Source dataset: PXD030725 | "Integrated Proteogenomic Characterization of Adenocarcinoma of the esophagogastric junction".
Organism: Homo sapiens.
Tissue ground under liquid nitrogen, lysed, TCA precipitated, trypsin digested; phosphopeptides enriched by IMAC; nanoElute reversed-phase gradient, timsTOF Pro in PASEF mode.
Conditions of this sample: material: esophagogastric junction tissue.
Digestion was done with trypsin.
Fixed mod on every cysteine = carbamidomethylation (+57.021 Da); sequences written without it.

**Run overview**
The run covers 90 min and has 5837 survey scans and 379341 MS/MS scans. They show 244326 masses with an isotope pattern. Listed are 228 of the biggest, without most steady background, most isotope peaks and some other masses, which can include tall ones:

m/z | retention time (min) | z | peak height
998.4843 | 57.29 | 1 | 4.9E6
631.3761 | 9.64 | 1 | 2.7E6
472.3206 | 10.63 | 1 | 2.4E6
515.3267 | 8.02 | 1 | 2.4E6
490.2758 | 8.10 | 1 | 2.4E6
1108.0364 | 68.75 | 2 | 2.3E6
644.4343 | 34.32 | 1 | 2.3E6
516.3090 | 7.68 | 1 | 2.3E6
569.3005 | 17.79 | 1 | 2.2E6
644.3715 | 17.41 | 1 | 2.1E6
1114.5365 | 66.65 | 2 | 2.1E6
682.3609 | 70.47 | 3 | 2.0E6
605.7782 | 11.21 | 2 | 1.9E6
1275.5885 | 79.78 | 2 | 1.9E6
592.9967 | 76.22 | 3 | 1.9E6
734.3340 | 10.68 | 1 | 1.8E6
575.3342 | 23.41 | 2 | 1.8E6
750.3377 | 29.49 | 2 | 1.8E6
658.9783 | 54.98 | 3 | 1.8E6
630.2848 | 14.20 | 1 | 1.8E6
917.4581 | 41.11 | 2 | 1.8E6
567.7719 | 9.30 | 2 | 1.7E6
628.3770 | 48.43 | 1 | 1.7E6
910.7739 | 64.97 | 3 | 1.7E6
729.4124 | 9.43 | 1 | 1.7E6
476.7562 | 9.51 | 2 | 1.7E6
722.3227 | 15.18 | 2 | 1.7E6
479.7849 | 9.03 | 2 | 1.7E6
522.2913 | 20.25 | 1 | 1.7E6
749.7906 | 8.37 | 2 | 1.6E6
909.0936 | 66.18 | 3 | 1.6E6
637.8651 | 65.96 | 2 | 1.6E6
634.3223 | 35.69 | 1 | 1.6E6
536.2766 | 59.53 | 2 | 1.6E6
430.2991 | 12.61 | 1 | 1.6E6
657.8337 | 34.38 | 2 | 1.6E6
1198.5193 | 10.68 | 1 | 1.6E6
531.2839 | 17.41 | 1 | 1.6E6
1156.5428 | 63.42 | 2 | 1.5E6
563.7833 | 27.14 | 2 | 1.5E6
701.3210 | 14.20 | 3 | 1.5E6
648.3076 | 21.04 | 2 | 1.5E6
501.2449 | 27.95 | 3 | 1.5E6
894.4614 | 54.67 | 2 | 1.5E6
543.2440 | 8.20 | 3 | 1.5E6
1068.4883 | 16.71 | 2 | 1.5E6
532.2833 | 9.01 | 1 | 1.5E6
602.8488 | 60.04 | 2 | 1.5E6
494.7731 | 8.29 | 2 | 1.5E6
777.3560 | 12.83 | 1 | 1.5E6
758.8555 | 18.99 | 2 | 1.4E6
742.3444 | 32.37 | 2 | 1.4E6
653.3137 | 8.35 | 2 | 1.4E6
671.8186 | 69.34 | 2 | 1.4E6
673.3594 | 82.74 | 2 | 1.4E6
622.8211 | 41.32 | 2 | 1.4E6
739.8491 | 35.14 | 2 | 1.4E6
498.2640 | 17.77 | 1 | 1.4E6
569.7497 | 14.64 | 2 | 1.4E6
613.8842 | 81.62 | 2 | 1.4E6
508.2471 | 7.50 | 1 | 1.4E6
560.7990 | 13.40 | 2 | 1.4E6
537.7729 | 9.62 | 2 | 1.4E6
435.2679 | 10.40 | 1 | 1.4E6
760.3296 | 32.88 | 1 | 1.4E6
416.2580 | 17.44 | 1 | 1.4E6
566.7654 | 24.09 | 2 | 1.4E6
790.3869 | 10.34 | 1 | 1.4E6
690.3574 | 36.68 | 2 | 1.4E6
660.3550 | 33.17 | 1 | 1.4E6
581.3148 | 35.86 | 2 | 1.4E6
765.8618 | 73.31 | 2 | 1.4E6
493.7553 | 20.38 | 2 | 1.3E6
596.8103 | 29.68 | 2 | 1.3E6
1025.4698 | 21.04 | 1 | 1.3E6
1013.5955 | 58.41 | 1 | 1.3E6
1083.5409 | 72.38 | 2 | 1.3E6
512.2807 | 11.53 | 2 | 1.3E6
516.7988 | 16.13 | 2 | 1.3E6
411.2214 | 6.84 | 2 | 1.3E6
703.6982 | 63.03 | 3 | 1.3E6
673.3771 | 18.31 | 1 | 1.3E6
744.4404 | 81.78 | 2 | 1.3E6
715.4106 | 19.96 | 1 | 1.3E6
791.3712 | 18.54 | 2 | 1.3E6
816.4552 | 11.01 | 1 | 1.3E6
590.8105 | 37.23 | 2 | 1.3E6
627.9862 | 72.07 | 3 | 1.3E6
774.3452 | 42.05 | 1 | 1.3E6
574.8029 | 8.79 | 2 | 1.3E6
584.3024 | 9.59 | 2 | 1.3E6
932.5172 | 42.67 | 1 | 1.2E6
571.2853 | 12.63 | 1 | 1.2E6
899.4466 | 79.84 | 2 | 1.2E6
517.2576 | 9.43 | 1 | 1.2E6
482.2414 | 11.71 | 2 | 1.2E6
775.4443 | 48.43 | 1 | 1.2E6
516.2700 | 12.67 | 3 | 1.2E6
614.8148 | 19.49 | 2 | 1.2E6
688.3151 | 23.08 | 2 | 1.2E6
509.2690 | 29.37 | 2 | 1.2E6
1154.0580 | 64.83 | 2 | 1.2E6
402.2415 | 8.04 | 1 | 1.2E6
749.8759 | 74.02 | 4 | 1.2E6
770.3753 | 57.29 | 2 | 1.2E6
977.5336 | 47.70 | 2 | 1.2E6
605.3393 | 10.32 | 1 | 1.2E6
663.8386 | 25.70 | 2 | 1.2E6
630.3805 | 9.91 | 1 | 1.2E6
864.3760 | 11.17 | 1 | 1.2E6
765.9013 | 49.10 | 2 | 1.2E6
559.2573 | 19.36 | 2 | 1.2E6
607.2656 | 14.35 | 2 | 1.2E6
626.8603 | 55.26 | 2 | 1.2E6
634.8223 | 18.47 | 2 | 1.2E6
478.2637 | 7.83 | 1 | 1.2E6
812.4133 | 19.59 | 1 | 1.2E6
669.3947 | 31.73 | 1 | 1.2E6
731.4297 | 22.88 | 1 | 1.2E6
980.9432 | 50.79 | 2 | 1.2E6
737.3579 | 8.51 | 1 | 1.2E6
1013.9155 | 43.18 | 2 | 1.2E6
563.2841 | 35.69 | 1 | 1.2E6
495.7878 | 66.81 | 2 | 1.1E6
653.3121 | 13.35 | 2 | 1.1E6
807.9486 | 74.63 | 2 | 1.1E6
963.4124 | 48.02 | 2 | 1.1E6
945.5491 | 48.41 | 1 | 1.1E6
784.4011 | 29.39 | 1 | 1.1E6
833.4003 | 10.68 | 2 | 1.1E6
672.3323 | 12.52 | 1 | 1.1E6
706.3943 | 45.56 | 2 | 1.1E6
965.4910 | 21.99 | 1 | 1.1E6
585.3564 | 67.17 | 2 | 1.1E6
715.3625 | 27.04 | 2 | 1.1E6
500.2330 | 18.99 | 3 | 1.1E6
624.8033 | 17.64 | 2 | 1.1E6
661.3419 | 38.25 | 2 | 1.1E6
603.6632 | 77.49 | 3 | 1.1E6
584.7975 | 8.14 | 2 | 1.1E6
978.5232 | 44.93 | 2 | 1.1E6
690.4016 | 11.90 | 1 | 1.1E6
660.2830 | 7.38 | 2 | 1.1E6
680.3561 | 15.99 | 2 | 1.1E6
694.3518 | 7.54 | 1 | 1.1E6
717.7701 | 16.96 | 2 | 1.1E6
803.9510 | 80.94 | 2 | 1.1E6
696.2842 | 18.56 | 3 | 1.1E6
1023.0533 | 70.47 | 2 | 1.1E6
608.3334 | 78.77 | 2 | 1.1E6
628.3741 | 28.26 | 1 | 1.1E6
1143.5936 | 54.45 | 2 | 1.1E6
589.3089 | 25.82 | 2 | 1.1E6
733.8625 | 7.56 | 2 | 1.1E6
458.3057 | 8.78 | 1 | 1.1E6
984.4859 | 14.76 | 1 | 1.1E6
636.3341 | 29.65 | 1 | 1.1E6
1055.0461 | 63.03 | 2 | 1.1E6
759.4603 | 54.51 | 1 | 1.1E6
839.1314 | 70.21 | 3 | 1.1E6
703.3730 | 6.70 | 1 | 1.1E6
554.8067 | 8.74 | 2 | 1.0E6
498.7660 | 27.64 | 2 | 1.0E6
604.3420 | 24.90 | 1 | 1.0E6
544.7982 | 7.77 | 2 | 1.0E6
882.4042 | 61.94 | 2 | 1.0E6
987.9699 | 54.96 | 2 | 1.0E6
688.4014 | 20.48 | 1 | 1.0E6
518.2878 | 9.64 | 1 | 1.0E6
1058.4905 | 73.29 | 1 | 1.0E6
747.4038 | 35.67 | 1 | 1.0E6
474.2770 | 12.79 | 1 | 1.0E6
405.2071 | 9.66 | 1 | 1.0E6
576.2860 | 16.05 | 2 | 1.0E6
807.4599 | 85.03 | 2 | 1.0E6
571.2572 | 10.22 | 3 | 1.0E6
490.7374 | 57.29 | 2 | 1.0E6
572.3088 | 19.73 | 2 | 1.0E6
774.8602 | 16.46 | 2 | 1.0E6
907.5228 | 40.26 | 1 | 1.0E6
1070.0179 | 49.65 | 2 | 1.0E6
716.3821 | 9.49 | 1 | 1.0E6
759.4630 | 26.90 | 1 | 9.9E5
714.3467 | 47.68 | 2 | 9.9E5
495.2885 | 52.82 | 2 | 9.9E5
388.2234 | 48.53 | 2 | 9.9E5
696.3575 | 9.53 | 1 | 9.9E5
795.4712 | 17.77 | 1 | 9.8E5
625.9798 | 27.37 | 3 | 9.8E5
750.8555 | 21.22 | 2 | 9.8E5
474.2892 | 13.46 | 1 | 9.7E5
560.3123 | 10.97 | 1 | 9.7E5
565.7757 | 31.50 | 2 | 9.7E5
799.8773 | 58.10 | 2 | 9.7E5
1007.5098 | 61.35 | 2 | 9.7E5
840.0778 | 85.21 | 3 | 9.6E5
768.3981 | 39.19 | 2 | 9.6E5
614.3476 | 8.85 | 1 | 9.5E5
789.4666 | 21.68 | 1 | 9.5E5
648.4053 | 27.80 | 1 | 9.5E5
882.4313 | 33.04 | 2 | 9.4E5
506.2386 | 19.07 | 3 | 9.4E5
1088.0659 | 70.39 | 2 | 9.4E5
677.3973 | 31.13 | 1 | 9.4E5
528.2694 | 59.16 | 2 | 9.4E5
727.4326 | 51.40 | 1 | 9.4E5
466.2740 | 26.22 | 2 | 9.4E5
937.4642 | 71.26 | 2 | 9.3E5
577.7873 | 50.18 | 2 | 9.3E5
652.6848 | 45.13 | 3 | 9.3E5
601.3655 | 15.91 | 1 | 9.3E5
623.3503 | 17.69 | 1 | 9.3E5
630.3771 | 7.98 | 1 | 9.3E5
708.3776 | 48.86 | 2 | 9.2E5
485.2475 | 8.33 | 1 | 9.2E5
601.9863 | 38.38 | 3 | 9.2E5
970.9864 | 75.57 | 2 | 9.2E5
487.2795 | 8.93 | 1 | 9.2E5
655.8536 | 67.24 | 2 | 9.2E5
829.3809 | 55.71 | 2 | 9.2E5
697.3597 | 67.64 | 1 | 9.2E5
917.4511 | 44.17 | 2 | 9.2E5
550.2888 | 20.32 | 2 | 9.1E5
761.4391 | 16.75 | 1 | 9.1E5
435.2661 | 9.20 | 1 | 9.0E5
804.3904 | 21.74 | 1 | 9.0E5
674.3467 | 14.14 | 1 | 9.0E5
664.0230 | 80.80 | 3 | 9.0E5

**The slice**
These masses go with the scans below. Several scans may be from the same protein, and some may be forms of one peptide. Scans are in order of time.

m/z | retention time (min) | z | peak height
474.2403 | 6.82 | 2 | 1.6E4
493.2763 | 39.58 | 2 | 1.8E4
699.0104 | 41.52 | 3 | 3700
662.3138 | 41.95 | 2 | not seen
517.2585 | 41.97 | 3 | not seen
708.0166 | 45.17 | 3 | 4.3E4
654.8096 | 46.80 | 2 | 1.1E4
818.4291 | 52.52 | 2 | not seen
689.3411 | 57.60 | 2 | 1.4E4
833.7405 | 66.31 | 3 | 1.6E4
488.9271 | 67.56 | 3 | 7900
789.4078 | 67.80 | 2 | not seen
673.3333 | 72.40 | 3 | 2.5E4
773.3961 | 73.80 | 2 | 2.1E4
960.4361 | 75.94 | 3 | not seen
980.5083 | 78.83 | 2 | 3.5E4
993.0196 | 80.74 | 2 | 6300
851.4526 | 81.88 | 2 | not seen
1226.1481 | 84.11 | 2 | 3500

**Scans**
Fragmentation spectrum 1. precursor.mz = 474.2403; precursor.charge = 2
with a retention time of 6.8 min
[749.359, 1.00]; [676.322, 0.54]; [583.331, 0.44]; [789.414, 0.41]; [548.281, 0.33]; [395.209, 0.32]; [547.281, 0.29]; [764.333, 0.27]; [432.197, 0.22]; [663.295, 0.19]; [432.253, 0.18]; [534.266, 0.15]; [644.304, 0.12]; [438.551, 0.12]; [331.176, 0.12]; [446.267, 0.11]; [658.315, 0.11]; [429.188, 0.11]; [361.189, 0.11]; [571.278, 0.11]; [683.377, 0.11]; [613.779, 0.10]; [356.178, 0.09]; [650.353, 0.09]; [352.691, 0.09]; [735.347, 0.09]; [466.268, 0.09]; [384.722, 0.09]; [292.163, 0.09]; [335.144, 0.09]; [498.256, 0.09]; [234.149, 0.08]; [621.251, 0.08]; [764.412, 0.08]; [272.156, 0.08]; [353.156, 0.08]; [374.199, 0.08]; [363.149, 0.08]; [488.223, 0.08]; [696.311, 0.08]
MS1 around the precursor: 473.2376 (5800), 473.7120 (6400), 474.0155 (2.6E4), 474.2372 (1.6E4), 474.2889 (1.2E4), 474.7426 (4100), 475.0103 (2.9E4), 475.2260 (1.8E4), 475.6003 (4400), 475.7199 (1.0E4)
Sequence: SALEDKER
ID confidence: 0.95
Annotated peaks: 676.32 -> y5, 789.41 -> y6, 395.21 -> y6 2+, 547.28 -> y4, 432.25 -> y3, 658.32 -> y5-H2O, 272.16 -> b3

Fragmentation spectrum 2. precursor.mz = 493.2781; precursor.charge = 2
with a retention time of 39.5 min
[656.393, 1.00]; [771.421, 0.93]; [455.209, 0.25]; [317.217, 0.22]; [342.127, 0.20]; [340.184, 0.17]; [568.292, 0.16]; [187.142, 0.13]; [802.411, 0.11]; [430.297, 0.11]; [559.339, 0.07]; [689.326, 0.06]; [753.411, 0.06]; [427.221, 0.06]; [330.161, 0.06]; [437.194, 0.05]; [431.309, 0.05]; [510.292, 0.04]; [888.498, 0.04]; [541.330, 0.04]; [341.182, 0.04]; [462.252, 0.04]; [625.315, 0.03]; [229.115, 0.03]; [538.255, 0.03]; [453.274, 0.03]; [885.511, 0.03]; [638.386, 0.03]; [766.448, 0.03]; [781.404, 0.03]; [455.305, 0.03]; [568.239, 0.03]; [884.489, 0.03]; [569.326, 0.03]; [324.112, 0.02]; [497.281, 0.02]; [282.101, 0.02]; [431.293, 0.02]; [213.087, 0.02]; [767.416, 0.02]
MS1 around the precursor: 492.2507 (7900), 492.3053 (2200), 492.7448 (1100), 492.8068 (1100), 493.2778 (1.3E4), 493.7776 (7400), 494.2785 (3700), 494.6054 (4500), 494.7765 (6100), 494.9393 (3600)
Sequence: TIDPELLGK
ID confidence: 0.99
Annotated peaks: 656.39 -> y6, 771.42 -> y7, 455.21 -> internal IDPE, 317.22 -> y3, 342.13 -> internal DPE, 340.18 -> internal PEL, 187.14 -> a2, 430.30 -> y4, 559.34 -> y5, 753.41 -> y7-H2O, 427.22 -> b4, 330.16 -> b3, 510.29 -> internal PELLG, 541.33 -> y5-H2O, 229.12 -> internal ID, 538.26 -> b5-H2O, 638.39 -> y6-H2O, 884.49 -> y8, 213.09 -> internal DP

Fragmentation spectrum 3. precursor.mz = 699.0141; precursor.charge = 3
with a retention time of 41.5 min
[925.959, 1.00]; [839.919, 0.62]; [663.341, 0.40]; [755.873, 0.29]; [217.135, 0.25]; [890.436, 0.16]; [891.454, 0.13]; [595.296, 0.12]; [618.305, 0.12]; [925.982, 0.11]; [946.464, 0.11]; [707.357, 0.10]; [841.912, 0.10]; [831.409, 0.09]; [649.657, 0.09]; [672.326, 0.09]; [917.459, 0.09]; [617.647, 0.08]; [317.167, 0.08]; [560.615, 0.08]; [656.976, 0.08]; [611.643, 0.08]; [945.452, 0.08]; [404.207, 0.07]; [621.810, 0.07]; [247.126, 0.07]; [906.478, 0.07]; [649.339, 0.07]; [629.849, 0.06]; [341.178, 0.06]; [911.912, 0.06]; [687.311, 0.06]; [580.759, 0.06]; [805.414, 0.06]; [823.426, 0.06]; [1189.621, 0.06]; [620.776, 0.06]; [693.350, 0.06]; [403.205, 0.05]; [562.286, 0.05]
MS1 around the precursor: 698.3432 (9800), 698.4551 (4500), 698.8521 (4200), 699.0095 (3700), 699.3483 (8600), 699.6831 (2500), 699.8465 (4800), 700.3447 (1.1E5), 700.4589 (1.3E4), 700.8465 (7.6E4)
Sequence: MIATPAPHSPWTAAPQYQK
ID confidence: 0.99
Annotated peaks: 925.96 -> y17 2+, 839.92 -> y15 2+, 663.34 -> y5, 755.87 -> y13 2+, 217.14 -> a2, 890.44 -> y16 2+, 595.30 -> b11 2+, 707.36 -> y12 2+, 831.41 -> y15-NH3 2+, 672.33 -> b13-H2O 2+, 917.46 -> y17-NH3 2+, 617.65 -> y17 3+, 906.48 -> y8, 341.18 -> internal ATPA, 805.41 -> y7, 1189.62 -> y10, 693.35 -> precursor-NH3 3+, 403.21 -> internal PAPH

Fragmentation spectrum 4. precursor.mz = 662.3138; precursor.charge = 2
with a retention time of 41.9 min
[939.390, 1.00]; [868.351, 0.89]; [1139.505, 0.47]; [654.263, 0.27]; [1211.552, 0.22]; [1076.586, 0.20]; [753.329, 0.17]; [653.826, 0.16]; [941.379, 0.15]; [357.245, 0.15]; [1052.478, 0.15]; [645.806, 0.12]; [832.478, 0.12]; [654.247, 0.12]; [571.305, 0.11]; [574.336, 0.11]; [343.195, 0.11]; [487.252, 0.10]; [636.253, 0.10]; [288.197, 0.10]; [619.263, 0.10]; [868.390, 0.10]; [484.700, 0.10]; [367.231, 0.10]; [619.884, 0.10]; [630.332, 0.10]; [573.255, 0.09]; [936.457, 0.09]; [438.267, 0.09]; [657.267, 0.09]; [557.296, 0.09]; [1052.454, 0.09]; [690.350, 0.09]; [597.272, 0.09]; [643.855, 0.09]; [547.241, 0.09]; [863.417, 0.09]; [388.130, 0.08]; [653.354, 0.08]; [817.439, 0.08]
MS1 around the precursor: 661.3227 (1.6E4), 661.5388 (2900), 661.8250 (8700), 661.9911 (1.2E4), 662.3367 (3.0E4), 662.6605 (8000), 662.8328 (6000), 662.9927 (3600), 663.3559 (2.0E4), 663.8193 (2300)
Sequence: IASIADVCESMK
ID confidence: 0.99
Annotated peaks: 939.39 -> y8, 868.35 -> y7, 1139.51 -> y10, 654.26 -> y5, 753.33 -> y6, 1052.48 -> y9, 571.31 -> b6, 343.20 -> internal ASIA, 636.25 -> y5-H2O, 367.23 -> b4-H2O, 438.27 -> b5-H2O, 597.27 -> y11-NH3 2+

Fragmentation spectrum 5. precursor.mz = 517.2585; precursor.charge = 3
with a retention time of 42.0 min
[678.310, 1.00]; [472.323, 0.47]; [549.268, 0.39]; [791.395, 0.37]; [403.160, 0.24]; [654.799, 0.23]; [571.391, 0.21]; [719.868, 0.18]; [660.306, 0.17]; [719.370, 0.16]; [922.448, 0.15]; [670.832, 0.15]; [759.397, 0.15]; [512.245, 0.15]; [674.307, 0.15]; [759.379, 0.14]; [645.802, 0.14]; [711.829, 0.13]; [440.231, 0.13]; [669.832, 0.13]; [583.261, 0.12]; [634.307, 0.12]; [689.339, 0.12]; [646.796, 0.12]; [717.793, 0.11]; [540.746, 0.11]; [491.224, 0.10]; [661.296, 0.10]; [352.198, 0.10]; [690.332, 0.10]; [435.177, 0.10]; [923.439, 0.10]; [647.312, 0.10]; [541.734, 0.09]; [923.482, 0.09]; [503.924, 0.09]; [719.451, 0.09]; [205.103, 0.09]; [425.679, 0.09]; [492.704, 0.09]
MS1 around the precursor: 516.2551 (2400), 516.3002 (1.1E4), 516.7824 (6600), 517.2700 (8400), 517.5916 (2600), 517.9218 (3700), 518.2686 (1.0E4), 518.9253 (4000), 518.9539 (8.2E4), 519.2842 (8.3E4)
Sequence: IKPGMTMIEICEK
ID confidence: 0.99
Annotated peaks: 678.31 -> y5, 549.27 -> y4, 791.40 -> y6, 403.16 -> internal EIC, 654.80 -> y11 2+, 660.31 -> y5-H2O, 512.25 -> y8 2+, 645.80 -> y11-H2O 2+

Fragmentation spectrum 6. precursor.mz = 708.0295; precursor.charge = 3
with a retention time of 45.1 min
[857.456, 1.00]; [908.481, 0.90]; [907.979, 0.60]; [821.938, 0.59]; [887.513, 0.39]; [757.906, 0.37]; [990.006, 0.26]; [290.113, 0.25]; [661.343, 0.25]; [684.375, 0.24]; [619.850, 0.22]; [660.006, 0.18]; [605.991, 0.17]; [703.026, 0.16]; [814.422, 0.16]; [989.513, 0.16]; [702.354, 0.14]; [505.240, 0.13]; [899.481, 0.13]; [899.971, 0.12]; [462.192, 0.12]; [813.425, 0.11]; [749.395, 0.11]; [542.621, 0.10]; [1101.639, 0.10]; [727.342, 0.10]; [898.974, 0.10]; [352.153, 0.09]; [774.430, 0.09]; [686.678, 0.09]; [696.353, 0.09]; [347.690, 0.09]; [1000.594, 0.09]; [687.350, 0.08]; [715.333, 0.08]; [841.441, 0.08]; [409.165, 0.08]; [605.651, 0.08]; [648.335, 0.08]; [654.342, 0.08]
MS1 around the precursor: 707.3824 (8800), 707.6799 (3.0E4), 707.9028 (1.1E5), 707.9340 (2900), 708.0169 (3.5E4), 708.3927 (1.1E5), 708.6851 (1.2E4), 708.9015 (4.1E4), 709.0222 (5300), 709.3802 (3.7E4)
Sequence: GSYTAQFEHTILLRPTCK
ID confidence: 0.99
Annotated peaks: 857.46 -> y14 2+, 908.48 -> b16 2+, 907.98 -> y15 2+, 821.94 -> y13 2+, 887.51 -> y7, 757.91 -> y12 2+, 990.01 -> y16 2+ M+1, 290.11 -> b3-H2O, 661.34 -> y5, 684.38 -> y11 2+, 619.85 -> y10 2+, 660.01 -> y16 3+, 989.51 -> y16 2+, 702.35 -> precursor-NH3 3+, 505.24 -> y4, 899.48 -> y15-H2O 2+ M+1, 899.97 -> b16-NH3 2+, 462.19 -> b5-H2O, 813.43 -> y13-NH3 2+, 749.40 -> y12-NH3 2+, 1101.64 -> y9, 898.97 -> y15-H2O 2+, 774.43 -> y6, 1000.59 -> y8, 409.17 -> b4

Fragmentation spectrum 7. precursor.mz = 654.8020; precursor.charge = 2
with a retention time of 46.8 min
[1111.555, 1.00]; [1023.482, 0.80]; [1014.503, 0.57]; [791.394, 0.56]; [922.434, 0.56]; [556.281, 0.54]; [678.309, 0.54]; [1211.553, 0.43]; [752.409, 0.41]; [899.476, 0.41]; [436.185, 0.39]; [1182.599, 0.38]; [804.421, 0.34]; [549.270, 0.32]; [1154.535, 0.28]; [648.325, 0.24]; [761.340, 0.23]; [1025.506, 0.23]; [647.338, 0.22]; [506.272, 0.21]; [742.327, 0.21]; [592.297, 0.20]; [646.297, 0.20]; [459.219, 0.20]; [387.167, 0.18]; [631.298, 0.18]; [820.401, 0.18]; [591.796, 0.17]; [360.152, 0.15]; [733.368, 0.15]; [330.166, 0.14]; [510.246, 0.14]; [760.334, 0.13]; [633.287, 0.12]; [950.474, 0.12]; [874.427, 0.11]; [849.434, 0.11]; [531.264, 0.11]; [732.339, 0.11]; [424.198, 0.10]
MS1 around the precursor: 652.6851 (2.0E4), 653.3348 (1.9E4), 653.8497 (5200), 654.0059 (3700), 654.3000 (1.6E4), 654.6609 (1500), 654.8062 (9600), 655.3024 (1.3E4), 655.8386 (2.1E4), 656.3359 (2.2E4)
Against scan 5, this peptide measures about 241.16 Da lighter. Shared peaks include that scan's y4, y5 and y6.
Sequence: PGMTMIEICEK
ID confidence: 0.99
Annotated peaks: 1023.48 -> y8, 791.39 -> y6, 922.43 -> y7, 678.31 -> y5, 1211.55 -> y10, 436.19 -> y3, 549.27 -> y4, 1154.54 -> y9, 742.33 -> b7-H2O, 646.30 -> precursor-NH3 2+, 387.17 -> b4, 631.30 -> b6, 760.33 -> b7, 531.26 -> y4-H2O, 732.34 -> a7

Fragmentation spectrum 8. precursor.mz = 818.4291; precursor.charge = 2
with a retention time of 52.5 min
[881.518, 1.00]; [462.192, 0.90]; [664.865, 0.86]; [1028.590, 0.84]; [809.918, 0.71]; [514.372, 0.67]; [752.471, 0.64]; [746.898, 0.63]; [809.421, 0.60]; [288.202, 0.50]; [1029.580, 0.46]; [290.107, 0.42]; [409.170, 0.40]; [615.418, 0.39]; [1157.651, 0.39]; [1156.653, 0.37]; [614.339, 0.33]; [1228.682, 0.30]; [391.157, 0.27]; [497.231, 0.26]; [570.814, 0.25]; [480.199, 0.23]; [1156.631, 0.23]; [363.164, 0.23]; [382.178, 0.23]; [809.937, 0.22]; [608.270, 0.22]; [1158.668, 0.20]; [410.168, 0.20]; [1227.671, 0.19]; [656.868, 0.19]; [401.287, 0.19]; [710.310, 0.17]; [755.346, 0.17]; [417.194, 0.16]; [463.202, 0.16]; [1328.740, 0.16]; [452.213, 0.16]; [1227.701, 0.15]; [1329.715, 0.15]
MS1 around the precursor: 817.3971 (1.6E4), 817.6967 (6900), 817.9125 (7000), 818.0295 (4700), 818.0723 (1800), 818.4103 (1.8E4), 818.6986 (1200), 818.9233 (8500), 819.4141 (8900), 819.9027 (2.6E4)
Against scan 6, the neutral mass is about 486.22 Da lighter. The peaks in common include that scan's b4. Shifted by that mass, divided by the ion's charge: scan 6's y6 to 288.20 (y2 here), y7 to 401.29 (y3 here), y8 to 514.37 (y4 here), y9 to 615.42 (y5 here), y14 2+ to 614.34 (y10 2+ here).
Sequence: GSYTAQFEHTILLR
ID confidence: 0.99
Annotated peaks: 881.52 -> y7, 462.19 -> b5-H2O, 664.87 -> y11 2+, 1028.59 -> y8, 809.92 -> precursor-NH3 2+, 514.37 -> y4, 752.47 -> y6, 809.42 -> precursor-H2O 2+, 288.20 -> y2, 409.17 -> b4, 615.42 -> y5, 1157.65 -> y9 M+1, 1156.65 -> y9, 614.34 -> y10 2+, 391.16 -> b4-H2O, 480.20 -> b5, 608.27 -> b6, 1227.67 -> y10, 401.29 -> y3, 755.35 -> b7, 1328.74 -> y11, 452.21 -> a5

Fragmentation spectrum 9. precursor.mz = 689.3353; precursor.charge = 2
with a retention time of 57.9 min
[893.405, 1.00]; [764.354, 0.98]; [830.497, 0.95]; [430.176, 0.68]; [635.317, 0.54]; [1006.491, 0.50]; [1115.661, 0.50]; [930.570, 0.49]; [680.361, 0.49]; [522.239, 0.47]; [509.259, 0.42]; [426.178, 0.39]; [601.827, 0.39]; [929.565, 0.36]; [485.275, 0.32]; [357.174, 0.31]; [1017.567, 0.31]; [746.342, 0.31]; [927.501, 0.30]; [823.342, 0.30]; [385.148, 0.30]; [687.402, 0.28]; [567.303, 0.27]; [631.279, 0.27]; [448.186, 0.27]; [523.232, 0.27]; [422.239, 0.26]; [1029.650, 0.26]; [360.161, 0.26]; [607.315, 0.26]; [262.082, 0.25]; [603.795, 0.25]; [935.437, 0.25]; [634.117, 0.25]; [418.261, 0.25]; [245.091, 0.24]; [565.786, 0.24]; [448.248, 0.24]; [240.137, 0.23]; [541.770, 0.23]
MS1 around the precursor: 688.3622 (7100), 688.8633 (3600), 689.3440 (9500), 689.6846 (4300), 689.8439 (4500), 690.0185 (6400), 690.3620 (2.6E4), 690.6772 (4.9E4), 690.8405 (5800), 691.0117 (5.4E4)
Sequence: GSLNLEELSEMR
ID confidence: 0.90
Annotated peaks: 893.41 -> y7, 764.35 -> y6, 635.32 -> y5, 1006.49 -> y8, 522.24 -> y4, 485.28 -> b5, 746.34 -> y6-H2O, 240.14 -> b3-H2O

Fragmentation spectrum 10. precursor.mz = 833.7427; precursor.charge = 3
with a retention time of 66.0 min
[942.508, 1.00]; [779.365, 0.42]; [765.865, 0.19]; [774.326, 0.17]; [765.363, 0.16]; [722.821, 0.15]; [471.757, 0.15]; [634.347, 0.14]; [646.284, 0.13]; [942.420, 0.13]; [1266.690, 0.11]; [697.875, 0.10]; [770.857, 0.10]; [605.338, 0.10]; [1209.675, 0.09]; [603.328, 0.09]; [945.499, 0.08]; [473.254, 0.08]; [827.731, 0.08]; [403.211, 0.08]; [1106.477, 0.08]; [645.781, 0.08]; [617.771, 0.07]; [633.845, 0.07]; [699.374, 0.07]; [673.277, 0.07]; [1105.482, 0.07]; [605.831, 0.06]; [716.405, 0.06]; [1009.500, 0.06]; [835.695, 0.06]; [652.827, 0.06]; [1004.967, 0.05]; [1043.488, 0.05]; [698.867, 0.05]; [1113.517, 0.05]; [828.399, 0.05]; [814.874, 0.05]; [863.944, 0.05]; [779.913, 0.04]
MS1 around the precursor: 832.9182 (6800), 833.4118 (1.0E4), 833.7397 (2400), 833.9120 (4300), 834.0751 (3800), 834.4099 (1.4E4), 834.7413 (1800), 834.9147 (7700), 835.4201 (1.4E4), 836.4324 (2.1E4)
Sequence: EREEETPAYQGPGIPELLSPMR
ID confidence: 0.99
Annotated peaks: 942.51 -> y8, 779.37 -> b14 2+, 774.33 -> b6, 722.82 -> b13 2+, 471.76 -> y8 2+, 942.42 -> b8, 1266.69 -> y12, 697.88 -> y13 2+, 770.86 -> b14-NH3 2+, 605.34 -> y11 2+, 1209.68 -> y11, 603.33 -> y5, 827.73 -> precursor-H2O 3+, 403.21 -> y3, 1106.48 -> b9 M+1, 645.78 -> b11 2+, 633.85 -> y12 2+, 699.37 -> y6-NH3, 673.28 -> b5, 1105.48 -> b9, 716.41 -> y6

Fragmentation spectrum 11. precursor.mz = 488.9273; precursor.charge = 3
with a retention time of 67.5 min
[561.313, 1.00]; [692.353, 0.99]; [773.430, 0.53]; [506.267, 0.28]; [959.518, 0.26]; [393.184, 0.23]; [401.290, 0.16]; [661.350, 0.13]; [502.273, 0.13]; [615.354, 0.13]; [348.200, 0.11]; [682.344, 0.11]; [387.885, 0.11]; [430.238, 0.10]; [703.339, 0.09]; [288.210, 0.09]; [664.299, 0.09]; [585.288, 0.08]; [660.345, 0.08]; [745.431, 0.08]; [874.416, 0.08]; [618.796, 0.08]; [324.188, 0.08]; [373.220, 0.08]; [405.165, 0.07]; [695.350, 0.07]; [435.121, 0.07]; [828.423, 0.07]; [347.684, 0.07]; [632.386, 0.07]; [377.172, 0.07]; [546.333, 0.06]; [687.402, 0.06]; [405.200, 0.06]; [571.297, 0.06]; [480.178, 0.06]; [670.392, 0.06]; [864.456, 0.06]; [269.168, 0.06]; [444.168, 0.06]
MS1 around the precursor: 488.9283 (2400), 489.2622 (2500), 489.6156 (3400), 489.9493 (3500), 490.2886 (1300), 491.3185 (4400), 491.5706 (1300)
Sequence: SAPHLPGLMCLLR
ID confidence: 0.99
Annotated peaks: 561.31 -> y4, 692.35 -> y5, 773.43 -> b8, 506.27 -> b5, 959.52 -> y8, 393.18 -> b4, 401.29 -> y3, 502.27 -> internal PHLPG, 615.35 -> internal PHLPGL, 348.20 -> internal PHL, 660.35 -> b7, 745.43 -> a8

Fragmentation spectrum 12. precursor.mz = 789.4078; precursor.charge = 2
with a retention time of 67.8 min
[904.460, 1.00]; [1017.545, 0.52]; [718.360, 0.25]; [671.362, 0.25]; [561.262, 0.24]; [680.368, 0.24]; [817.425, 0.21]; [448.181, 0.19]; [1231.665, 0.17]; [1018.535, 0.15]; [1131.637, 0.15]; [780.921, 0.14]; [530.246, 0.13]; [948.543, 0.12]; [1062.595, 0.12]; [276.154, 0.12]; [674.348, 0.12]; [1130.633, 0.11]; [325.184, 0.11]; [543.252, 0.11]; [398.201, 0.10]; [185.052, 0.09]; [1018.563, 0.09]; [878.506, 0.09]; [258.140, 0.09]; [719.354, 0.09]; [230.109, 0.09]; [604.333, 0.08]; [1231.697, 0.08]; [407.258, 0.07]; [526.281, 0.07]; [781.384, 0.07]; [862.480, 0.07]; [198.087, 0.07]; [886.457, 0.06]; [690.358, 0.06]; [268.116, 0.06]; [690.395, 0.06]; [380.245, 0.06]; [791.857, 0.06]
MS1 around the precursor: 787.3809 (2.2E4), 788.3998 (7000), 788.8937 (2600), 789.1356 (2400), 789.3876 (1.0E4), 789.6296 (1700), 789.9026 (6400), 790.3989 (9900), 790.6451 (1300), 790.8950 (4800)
Sequence: W(diox)QTLLSVDDLVEK
ID confidence: 0.90
Annotated peaks: 904.46 -> y8, 1017.55 -> y9, 718.36 -> y6, 671.36 -> y12-H2O 2+, 561.26 -> b4, 680.37 -> y12 2+, 817.43 -> y7, 448.18 -> b3, 1231.67 -> y11, 1131.64 -> y10 M+1, 276.15 -> y2, 674.35 -> b5, 1130.63 -> y10, 543.25 -> b4-H2O, 258.14 -> y2-H2O, 886.46 -> y8-H2O

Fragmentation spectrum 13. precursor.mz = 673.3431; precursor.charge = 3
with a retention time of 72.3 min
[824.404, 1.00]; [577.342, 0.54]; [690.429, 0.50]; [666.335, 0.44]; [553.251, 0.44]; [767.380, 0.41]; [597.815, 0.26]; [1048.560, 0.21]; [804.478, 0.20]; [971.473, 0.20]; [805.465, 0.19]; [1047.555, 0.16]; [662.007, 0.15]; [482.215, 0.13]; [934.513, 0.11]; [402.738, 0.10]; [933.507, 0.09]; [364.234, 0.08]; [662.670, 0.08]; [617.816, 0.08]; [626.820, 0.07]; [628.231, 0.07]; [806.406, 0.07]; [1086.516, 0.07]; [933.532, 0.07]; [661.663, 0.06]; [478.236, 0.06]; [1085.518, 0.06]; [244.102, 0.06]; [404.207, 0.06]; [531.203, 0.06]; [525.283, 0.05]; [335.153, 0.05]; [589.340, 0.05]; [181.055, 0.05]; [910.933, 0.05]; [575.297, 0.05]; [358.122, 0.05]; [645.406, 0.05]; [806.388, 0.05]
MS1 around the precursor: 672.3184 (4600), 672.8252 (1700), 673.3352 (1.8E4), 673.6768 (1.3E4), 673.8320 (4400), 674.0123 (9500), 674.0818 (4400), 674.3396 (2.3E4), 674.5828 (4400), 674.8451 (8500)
Sequence: HLLNVINENFGTLAFCR
ID confidence: 0.99
Annotated peaks: 824.40 -> y7, 577.34 -> b5, 690.43 -> b6, 666.34 -> y5, 553.25 -> y4, 767.38 -> y6, 597.82 -> b10 2+, 1048.56 -> b9 M+1, 804.48 -> b7, 971.47 -> y8, 1047.56 -> b9, 482.22 -> y3, 402.74 -> b7 2+, 933.51 -> b8, 364.23 -> b3, 617.82 -> b11-NH3 2+, 806.41 -> y7-H2O, 1086.52 -> y9 M+1, 1085.52 -> y9, 335.15 -> y2

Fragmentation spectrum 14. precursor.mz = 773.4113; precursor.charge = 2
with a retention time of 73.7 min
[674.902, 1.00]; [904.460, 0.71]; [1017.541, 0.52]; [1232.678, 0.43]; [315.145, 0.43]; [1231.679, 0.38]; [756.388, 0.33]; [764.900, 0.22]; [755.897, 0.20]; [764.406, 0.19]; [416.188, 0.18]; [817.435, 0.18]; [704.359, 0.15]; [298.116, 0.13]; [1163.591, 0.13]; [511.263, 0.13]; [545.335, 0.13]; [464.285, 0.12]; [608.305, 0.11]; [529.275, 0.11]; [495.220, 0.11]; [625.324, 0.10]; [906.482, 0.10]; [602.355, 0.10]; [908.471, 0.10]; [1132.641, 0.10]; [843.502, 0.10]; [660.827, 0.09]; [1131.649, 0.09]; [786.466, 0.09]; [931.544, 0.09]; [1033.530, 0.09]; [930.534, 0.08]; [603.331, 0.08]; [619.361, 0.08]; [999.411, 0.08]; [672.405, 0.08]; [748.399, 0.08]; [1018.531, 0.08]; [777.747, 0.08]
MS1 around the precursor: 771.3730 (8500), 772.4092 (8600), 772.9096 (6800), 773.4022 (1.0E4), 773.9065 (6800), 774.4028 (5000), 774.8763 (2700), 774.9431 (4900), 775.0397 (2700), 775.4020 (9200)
Against scan 12, this peptide measures about 31.99 Da lighter. Shared peaks include that scan's y7, y8, y9 and y11. Shifted by that mass: that scan's b3 to 416.19, b4 to 529.28.
Sequence: WQTLLSVDDLVEK
ID confidence: 0.99
Annotated peaks: 904.46 -> y8, 1017.54 -> y9, 1232.68 -> y11 M+1, 315.15 -> b2, 1231.68 -> y11, 764.90 -> precursor-NH3 2+, 764.41 -> precursor-H2O 2+, 416.19 -> b3, 817.44 -> y7, 298.12 -> b2-NH3, 511.26 -> b4-H2O, 529.28 -> b4, 625.32 -> b5-NH3, 603.33 -> y5
Probable second peptide in the scan: M(ox)GVITVSGLAGLVSAR [z=2] - 545.34 -> y5, 704.36 -> b7, 843.50 -> y9, 930.53 -> y10

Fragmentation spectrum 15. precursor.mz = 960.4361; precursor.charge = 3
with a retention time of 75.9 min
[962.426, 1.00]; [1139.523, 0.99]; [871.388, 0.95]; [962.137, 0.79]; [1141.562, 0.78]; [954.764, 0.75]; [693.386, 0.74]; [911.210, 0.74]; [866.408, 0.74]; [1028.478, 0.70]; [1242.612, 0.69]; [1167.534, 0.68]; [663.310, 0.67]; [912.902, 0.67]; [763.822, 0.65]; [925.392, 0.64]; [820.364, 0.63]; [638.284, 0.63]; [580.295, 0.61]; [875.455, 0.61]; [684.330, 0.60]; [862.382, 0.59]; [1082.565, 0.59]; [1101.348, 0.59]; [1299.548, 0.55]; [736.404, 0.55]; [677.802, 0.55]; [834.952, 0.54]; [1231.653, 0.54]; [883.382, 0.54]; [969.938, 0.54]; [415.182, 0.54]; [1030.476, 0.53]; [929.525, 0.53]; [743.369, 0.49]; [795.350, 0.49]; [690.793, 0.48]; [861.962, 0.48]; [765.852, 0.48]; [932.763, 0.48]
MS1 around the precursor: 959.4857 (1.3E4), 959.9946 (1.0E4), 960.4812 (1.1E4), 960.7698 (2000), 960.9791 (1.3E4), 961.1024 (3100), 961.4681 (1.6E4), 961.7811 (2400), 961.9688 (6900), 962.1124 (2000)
Sequence: DEAVMLVNHQATGDVCTLMMCLQDK
ID confidence: 0.90
Annotated peaks: 1139.52 -> y9, 954.76 -> precursor-NH3 3+, 1167.53 -> y20 2+, 663.31 -> y5, 912.90 -> b17-NH3 2+, 925.39 -> y7, 1299.55 -> y10, 415.18 -> b4

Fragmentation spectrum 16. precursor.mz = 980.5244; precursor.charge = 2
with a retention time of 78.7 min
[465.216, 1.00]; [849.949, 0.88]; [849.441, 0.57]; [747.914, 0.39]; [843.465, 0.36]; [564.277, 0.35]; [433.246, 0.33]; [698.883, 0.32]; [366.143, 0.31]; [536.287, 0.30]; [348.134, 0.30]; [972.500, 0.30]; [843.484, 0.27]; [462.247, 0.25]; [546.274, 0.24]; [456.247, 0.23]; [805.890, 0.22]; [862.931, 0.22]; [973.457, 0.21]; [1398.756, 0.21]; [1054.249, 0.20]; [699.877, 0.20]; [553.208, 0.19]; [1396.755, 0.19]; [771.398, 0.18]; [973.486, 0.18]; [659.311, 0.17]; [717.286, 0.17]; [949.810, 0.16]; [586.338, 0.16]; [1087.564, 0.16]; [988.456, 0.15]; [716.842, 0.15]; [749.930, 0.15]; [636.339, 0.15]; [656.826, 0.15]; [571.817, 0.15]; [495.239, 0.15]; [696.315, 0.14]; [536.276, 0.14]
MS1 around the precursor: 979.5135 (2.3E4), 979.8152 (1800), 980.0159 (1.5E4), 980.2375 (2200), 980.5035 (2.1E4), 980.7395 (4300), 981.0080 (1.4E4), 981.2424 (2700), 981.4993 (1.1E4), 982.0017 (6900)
Sequence: MSFVVPNQTLPQLNIMK
ID confidence: 0.90
Annotated peaks: 465.22 -> b4, 564.28 -> b5, 433.25 -> internal SFVV, 698.88 -> y12 2+, 366.14 -> b3, 536.29 -> a5, 348.13 -> b3-H2O, 843.48 -> y7, 546.27 -> b5-H2O, 1396.76 -> y12

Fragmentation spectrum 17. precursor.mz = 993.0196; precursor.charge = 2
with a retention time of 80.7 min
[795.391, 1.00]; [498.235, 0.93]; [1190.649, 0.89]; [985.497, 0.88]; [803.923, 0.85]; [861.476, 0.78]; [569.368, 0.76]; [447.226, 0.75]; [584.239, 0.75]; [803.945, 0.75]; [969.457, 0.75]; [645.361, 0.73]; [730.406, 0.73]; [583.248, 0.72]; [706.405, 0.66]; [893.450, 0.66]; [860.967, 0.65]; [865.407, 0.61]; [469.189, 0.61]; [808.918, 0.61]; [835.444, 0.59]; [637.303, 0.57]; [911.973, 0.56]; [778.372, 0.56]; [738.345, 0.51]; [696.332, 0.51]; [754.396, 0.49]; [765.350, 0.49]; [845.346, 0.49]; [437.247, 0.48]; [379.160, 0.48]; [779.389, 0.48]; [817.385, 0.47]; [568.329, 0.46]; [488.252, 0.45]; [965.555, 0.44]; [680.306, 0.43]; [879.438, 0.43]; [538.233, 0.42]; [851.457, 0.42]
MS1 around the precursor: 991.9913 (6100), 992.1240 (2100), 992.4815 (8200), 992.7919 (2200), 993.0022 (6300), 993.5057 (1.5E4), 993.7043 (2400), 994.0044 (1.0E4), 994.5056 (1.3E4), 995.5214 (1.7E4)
Sequence: YTNFGIVSLVHGDFFIR
ID confidence: 0.90
Annotated peaks: 795.39 -> b7, 1190.65 -> y10, 861.48 -> y15 2+ M+1, 803.95 -> y14 2+, 645.36 -> y11 2+, 730.41 -> y13 2+, 583.25 -> b5, 860.97 -> y15 2+, 865.41 -> b8-NH3, 778.37 -> b7-NH3, 696.33 -> b6, 754.40 -> y6, 379.16 -> b3

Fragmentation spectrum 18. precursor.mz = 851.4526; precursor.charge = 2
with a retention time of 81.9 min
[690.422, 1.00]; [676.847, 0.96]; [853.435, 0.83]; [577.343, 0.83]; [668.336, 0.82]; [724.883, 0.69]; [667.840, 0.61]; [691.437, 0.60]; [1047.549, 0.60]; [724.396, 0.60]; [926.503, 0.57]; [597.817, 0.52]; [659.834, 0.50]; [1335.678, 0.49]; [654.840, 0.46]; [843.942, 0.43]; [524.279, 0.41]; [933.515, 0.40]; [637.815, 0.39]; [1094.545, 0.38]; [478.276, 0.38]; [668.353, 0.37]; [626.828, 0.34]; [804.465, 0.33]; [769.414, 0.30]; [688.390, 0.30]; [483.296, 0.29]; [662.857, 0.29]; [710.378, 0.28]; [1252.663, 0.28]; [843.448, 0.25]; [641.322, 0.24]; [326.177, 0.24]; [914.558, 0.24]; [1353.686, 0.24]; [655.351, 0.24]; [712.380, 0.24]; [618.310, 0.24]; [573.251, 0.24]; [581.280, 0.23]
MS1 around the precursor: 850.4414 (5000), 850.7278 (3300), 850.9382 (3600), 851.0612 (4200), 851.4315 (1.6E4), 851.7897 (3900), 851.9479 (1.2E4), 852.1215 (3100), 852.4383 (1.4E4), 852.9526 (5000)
Relative to scan 13, this peptide measures about 316.12 Da lighter. Recurring here: that scan's b5, b6, b7, b8, b9 and b10 2+. Moved by the same mass: that scan's y8 to 655.35 (y6 here).
Sequence: HLLNVINENFGTLAF
ID confidence: 0.99
Annotated peaks: 690.42 -> b6, 676.85 -> b12 2+, 577.34 -> b5, 668.34 -> b12-NH3 2+, 724.88 -> b13-NH3 2+, 667.84 -> b12-H2O 2+, 1047.55 -> b9, 724.40 -> b13-H2O 2+, 597.82 -> b10 2+, 1335.68 -> b12-NH3, 524.28 -> b9 2+, 933.52 -> b8, 478.28 -> b4, 804.47 -> b7, 655.35 -> y6

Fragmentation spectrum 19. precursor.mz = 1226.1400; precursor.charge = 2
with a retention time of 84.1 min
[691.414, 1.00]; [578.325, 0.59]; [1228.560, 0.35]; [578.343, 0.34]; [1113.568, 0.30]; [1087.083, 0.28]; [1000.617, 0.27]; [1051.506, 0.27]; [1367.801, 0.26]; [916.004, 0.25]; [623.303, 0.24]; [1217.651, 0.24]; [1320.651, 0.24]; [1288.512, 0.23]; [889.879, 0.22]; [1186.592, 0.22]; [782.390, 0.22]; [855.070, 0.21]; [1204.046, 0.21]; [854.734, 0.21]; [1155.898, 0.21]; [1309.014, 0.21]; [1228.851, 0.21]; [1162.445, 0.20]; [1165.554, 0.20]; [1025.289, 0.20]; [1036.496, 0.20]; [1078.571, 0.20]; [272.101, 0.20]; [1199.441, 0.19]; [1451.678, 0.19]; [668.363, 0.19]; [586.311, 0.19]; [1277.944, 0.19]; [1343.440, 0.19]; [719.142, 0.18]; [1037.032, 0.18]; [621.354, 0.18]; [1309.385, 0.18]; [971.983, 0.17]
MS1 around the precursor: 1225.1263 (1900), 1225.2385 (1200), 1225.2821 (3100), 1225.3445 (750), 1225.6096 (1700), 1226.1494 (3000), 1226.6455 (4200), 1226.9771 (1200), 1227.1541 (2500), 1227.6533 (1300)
Sequence: LHDLVLPLVMGVQQGEVLGSSPY
ID confidence: 0.85
Next best: something else, probability 0.15
Annotated peaks: 691.41 -> b6, 578.33 -> b5, 1087.08 -> b21 2+, 1000.62 -> b9, 623.30 -> y6, 1217.65 -> precursor-NH3 2+, 1320.65 -> y13, 1036.50 -> y10, 1078.57 -> b21-NH3 2+, 1451.68 -> y14

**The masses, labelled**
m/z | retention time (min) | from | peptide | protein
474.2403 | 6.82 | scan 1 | SALEDKER | METAP2
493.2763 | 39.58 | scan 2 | TIDPELLGK | GNS
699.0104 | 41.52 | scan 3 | MIATPAPHSPWTAAPQYQK | GNS
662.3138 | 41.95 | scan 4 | IASIADVCESMK | HNF4A
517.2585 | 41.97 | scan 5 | IKPGMTMIEICEK | METAP2
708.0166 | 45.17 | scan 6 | GSYTAQFEHTILLRPTCK | METAP2
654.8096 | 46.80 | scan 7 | PGMTMIEICEK | METAP2
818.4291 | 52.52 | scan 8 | GSYTAQFEHTILLR | METAP2
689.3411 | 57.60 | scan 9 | GSLNLEELSEMR | OS9
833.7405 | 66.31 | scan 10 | EREEETPAYQGPGIPELLSPMR | OS9
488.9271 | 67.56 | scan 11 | SAPHLPGLMCLLR | PELP1
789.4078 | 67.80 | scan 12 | W(diox)QTLLSVDDLVEK | GNS
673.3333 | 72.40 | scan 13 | HLLNVINENFGTLAFCR | METAP2
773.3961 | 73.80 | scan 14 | WQTLLSVDDLVEK | GNS
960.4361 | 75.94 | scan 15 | DEAVMLVNHQATGDVCTLMMCLQDK | LPGAT1
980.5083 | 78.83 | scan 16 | MSFVVPNQTLPQLNIMK | OCRL
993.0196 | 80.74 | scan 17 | YTNFGIVSLVHGDFFIR | LPGAT1
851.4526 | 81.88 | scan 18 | HLLNVINENFGTLAF | METAP2
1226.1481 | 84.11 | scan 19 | LHDLVLPLVMGVQQGEVLGSSPY | PELP1

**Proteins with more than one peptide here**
- Scans 1, 5, 6, 7, 8, 13 and 18: 7 peptides of Methionine aminopeptidase 2 (METAP2, P50579). These scans cover residues 74-81, 187-199, 401-417 and 452-469 of its 478 residues.
- Scans 2, 3, 12 and 14: 3 peptides of N-acetylglucosamine-6-sulfatase (GNS, P15586). These scans cover residues 228-246, 293-305 and 494-502 of its 552 residues.
- Scans 9 and 10: 2 peptides of Protein OS-9 (OS9, Q13438). These scans cover residues 29-40 and 85-106 of its 667 residues.
- Scans 11 and 19: 2 peptides of Proline-, glutamic acid- and leucine-rich protein 1 (PELP1, Q8IZL8). These scans cover residues 62-74 and 548-570 of its 1130 residues.
- Scans 15 and 17: 2 peptides of Acyl-CoA:lysophosphatidylglycerol acyltransferase 1 (LPGAT1, Q92604). These scans cover residues 93-117 and 134-150 of its 370 residues.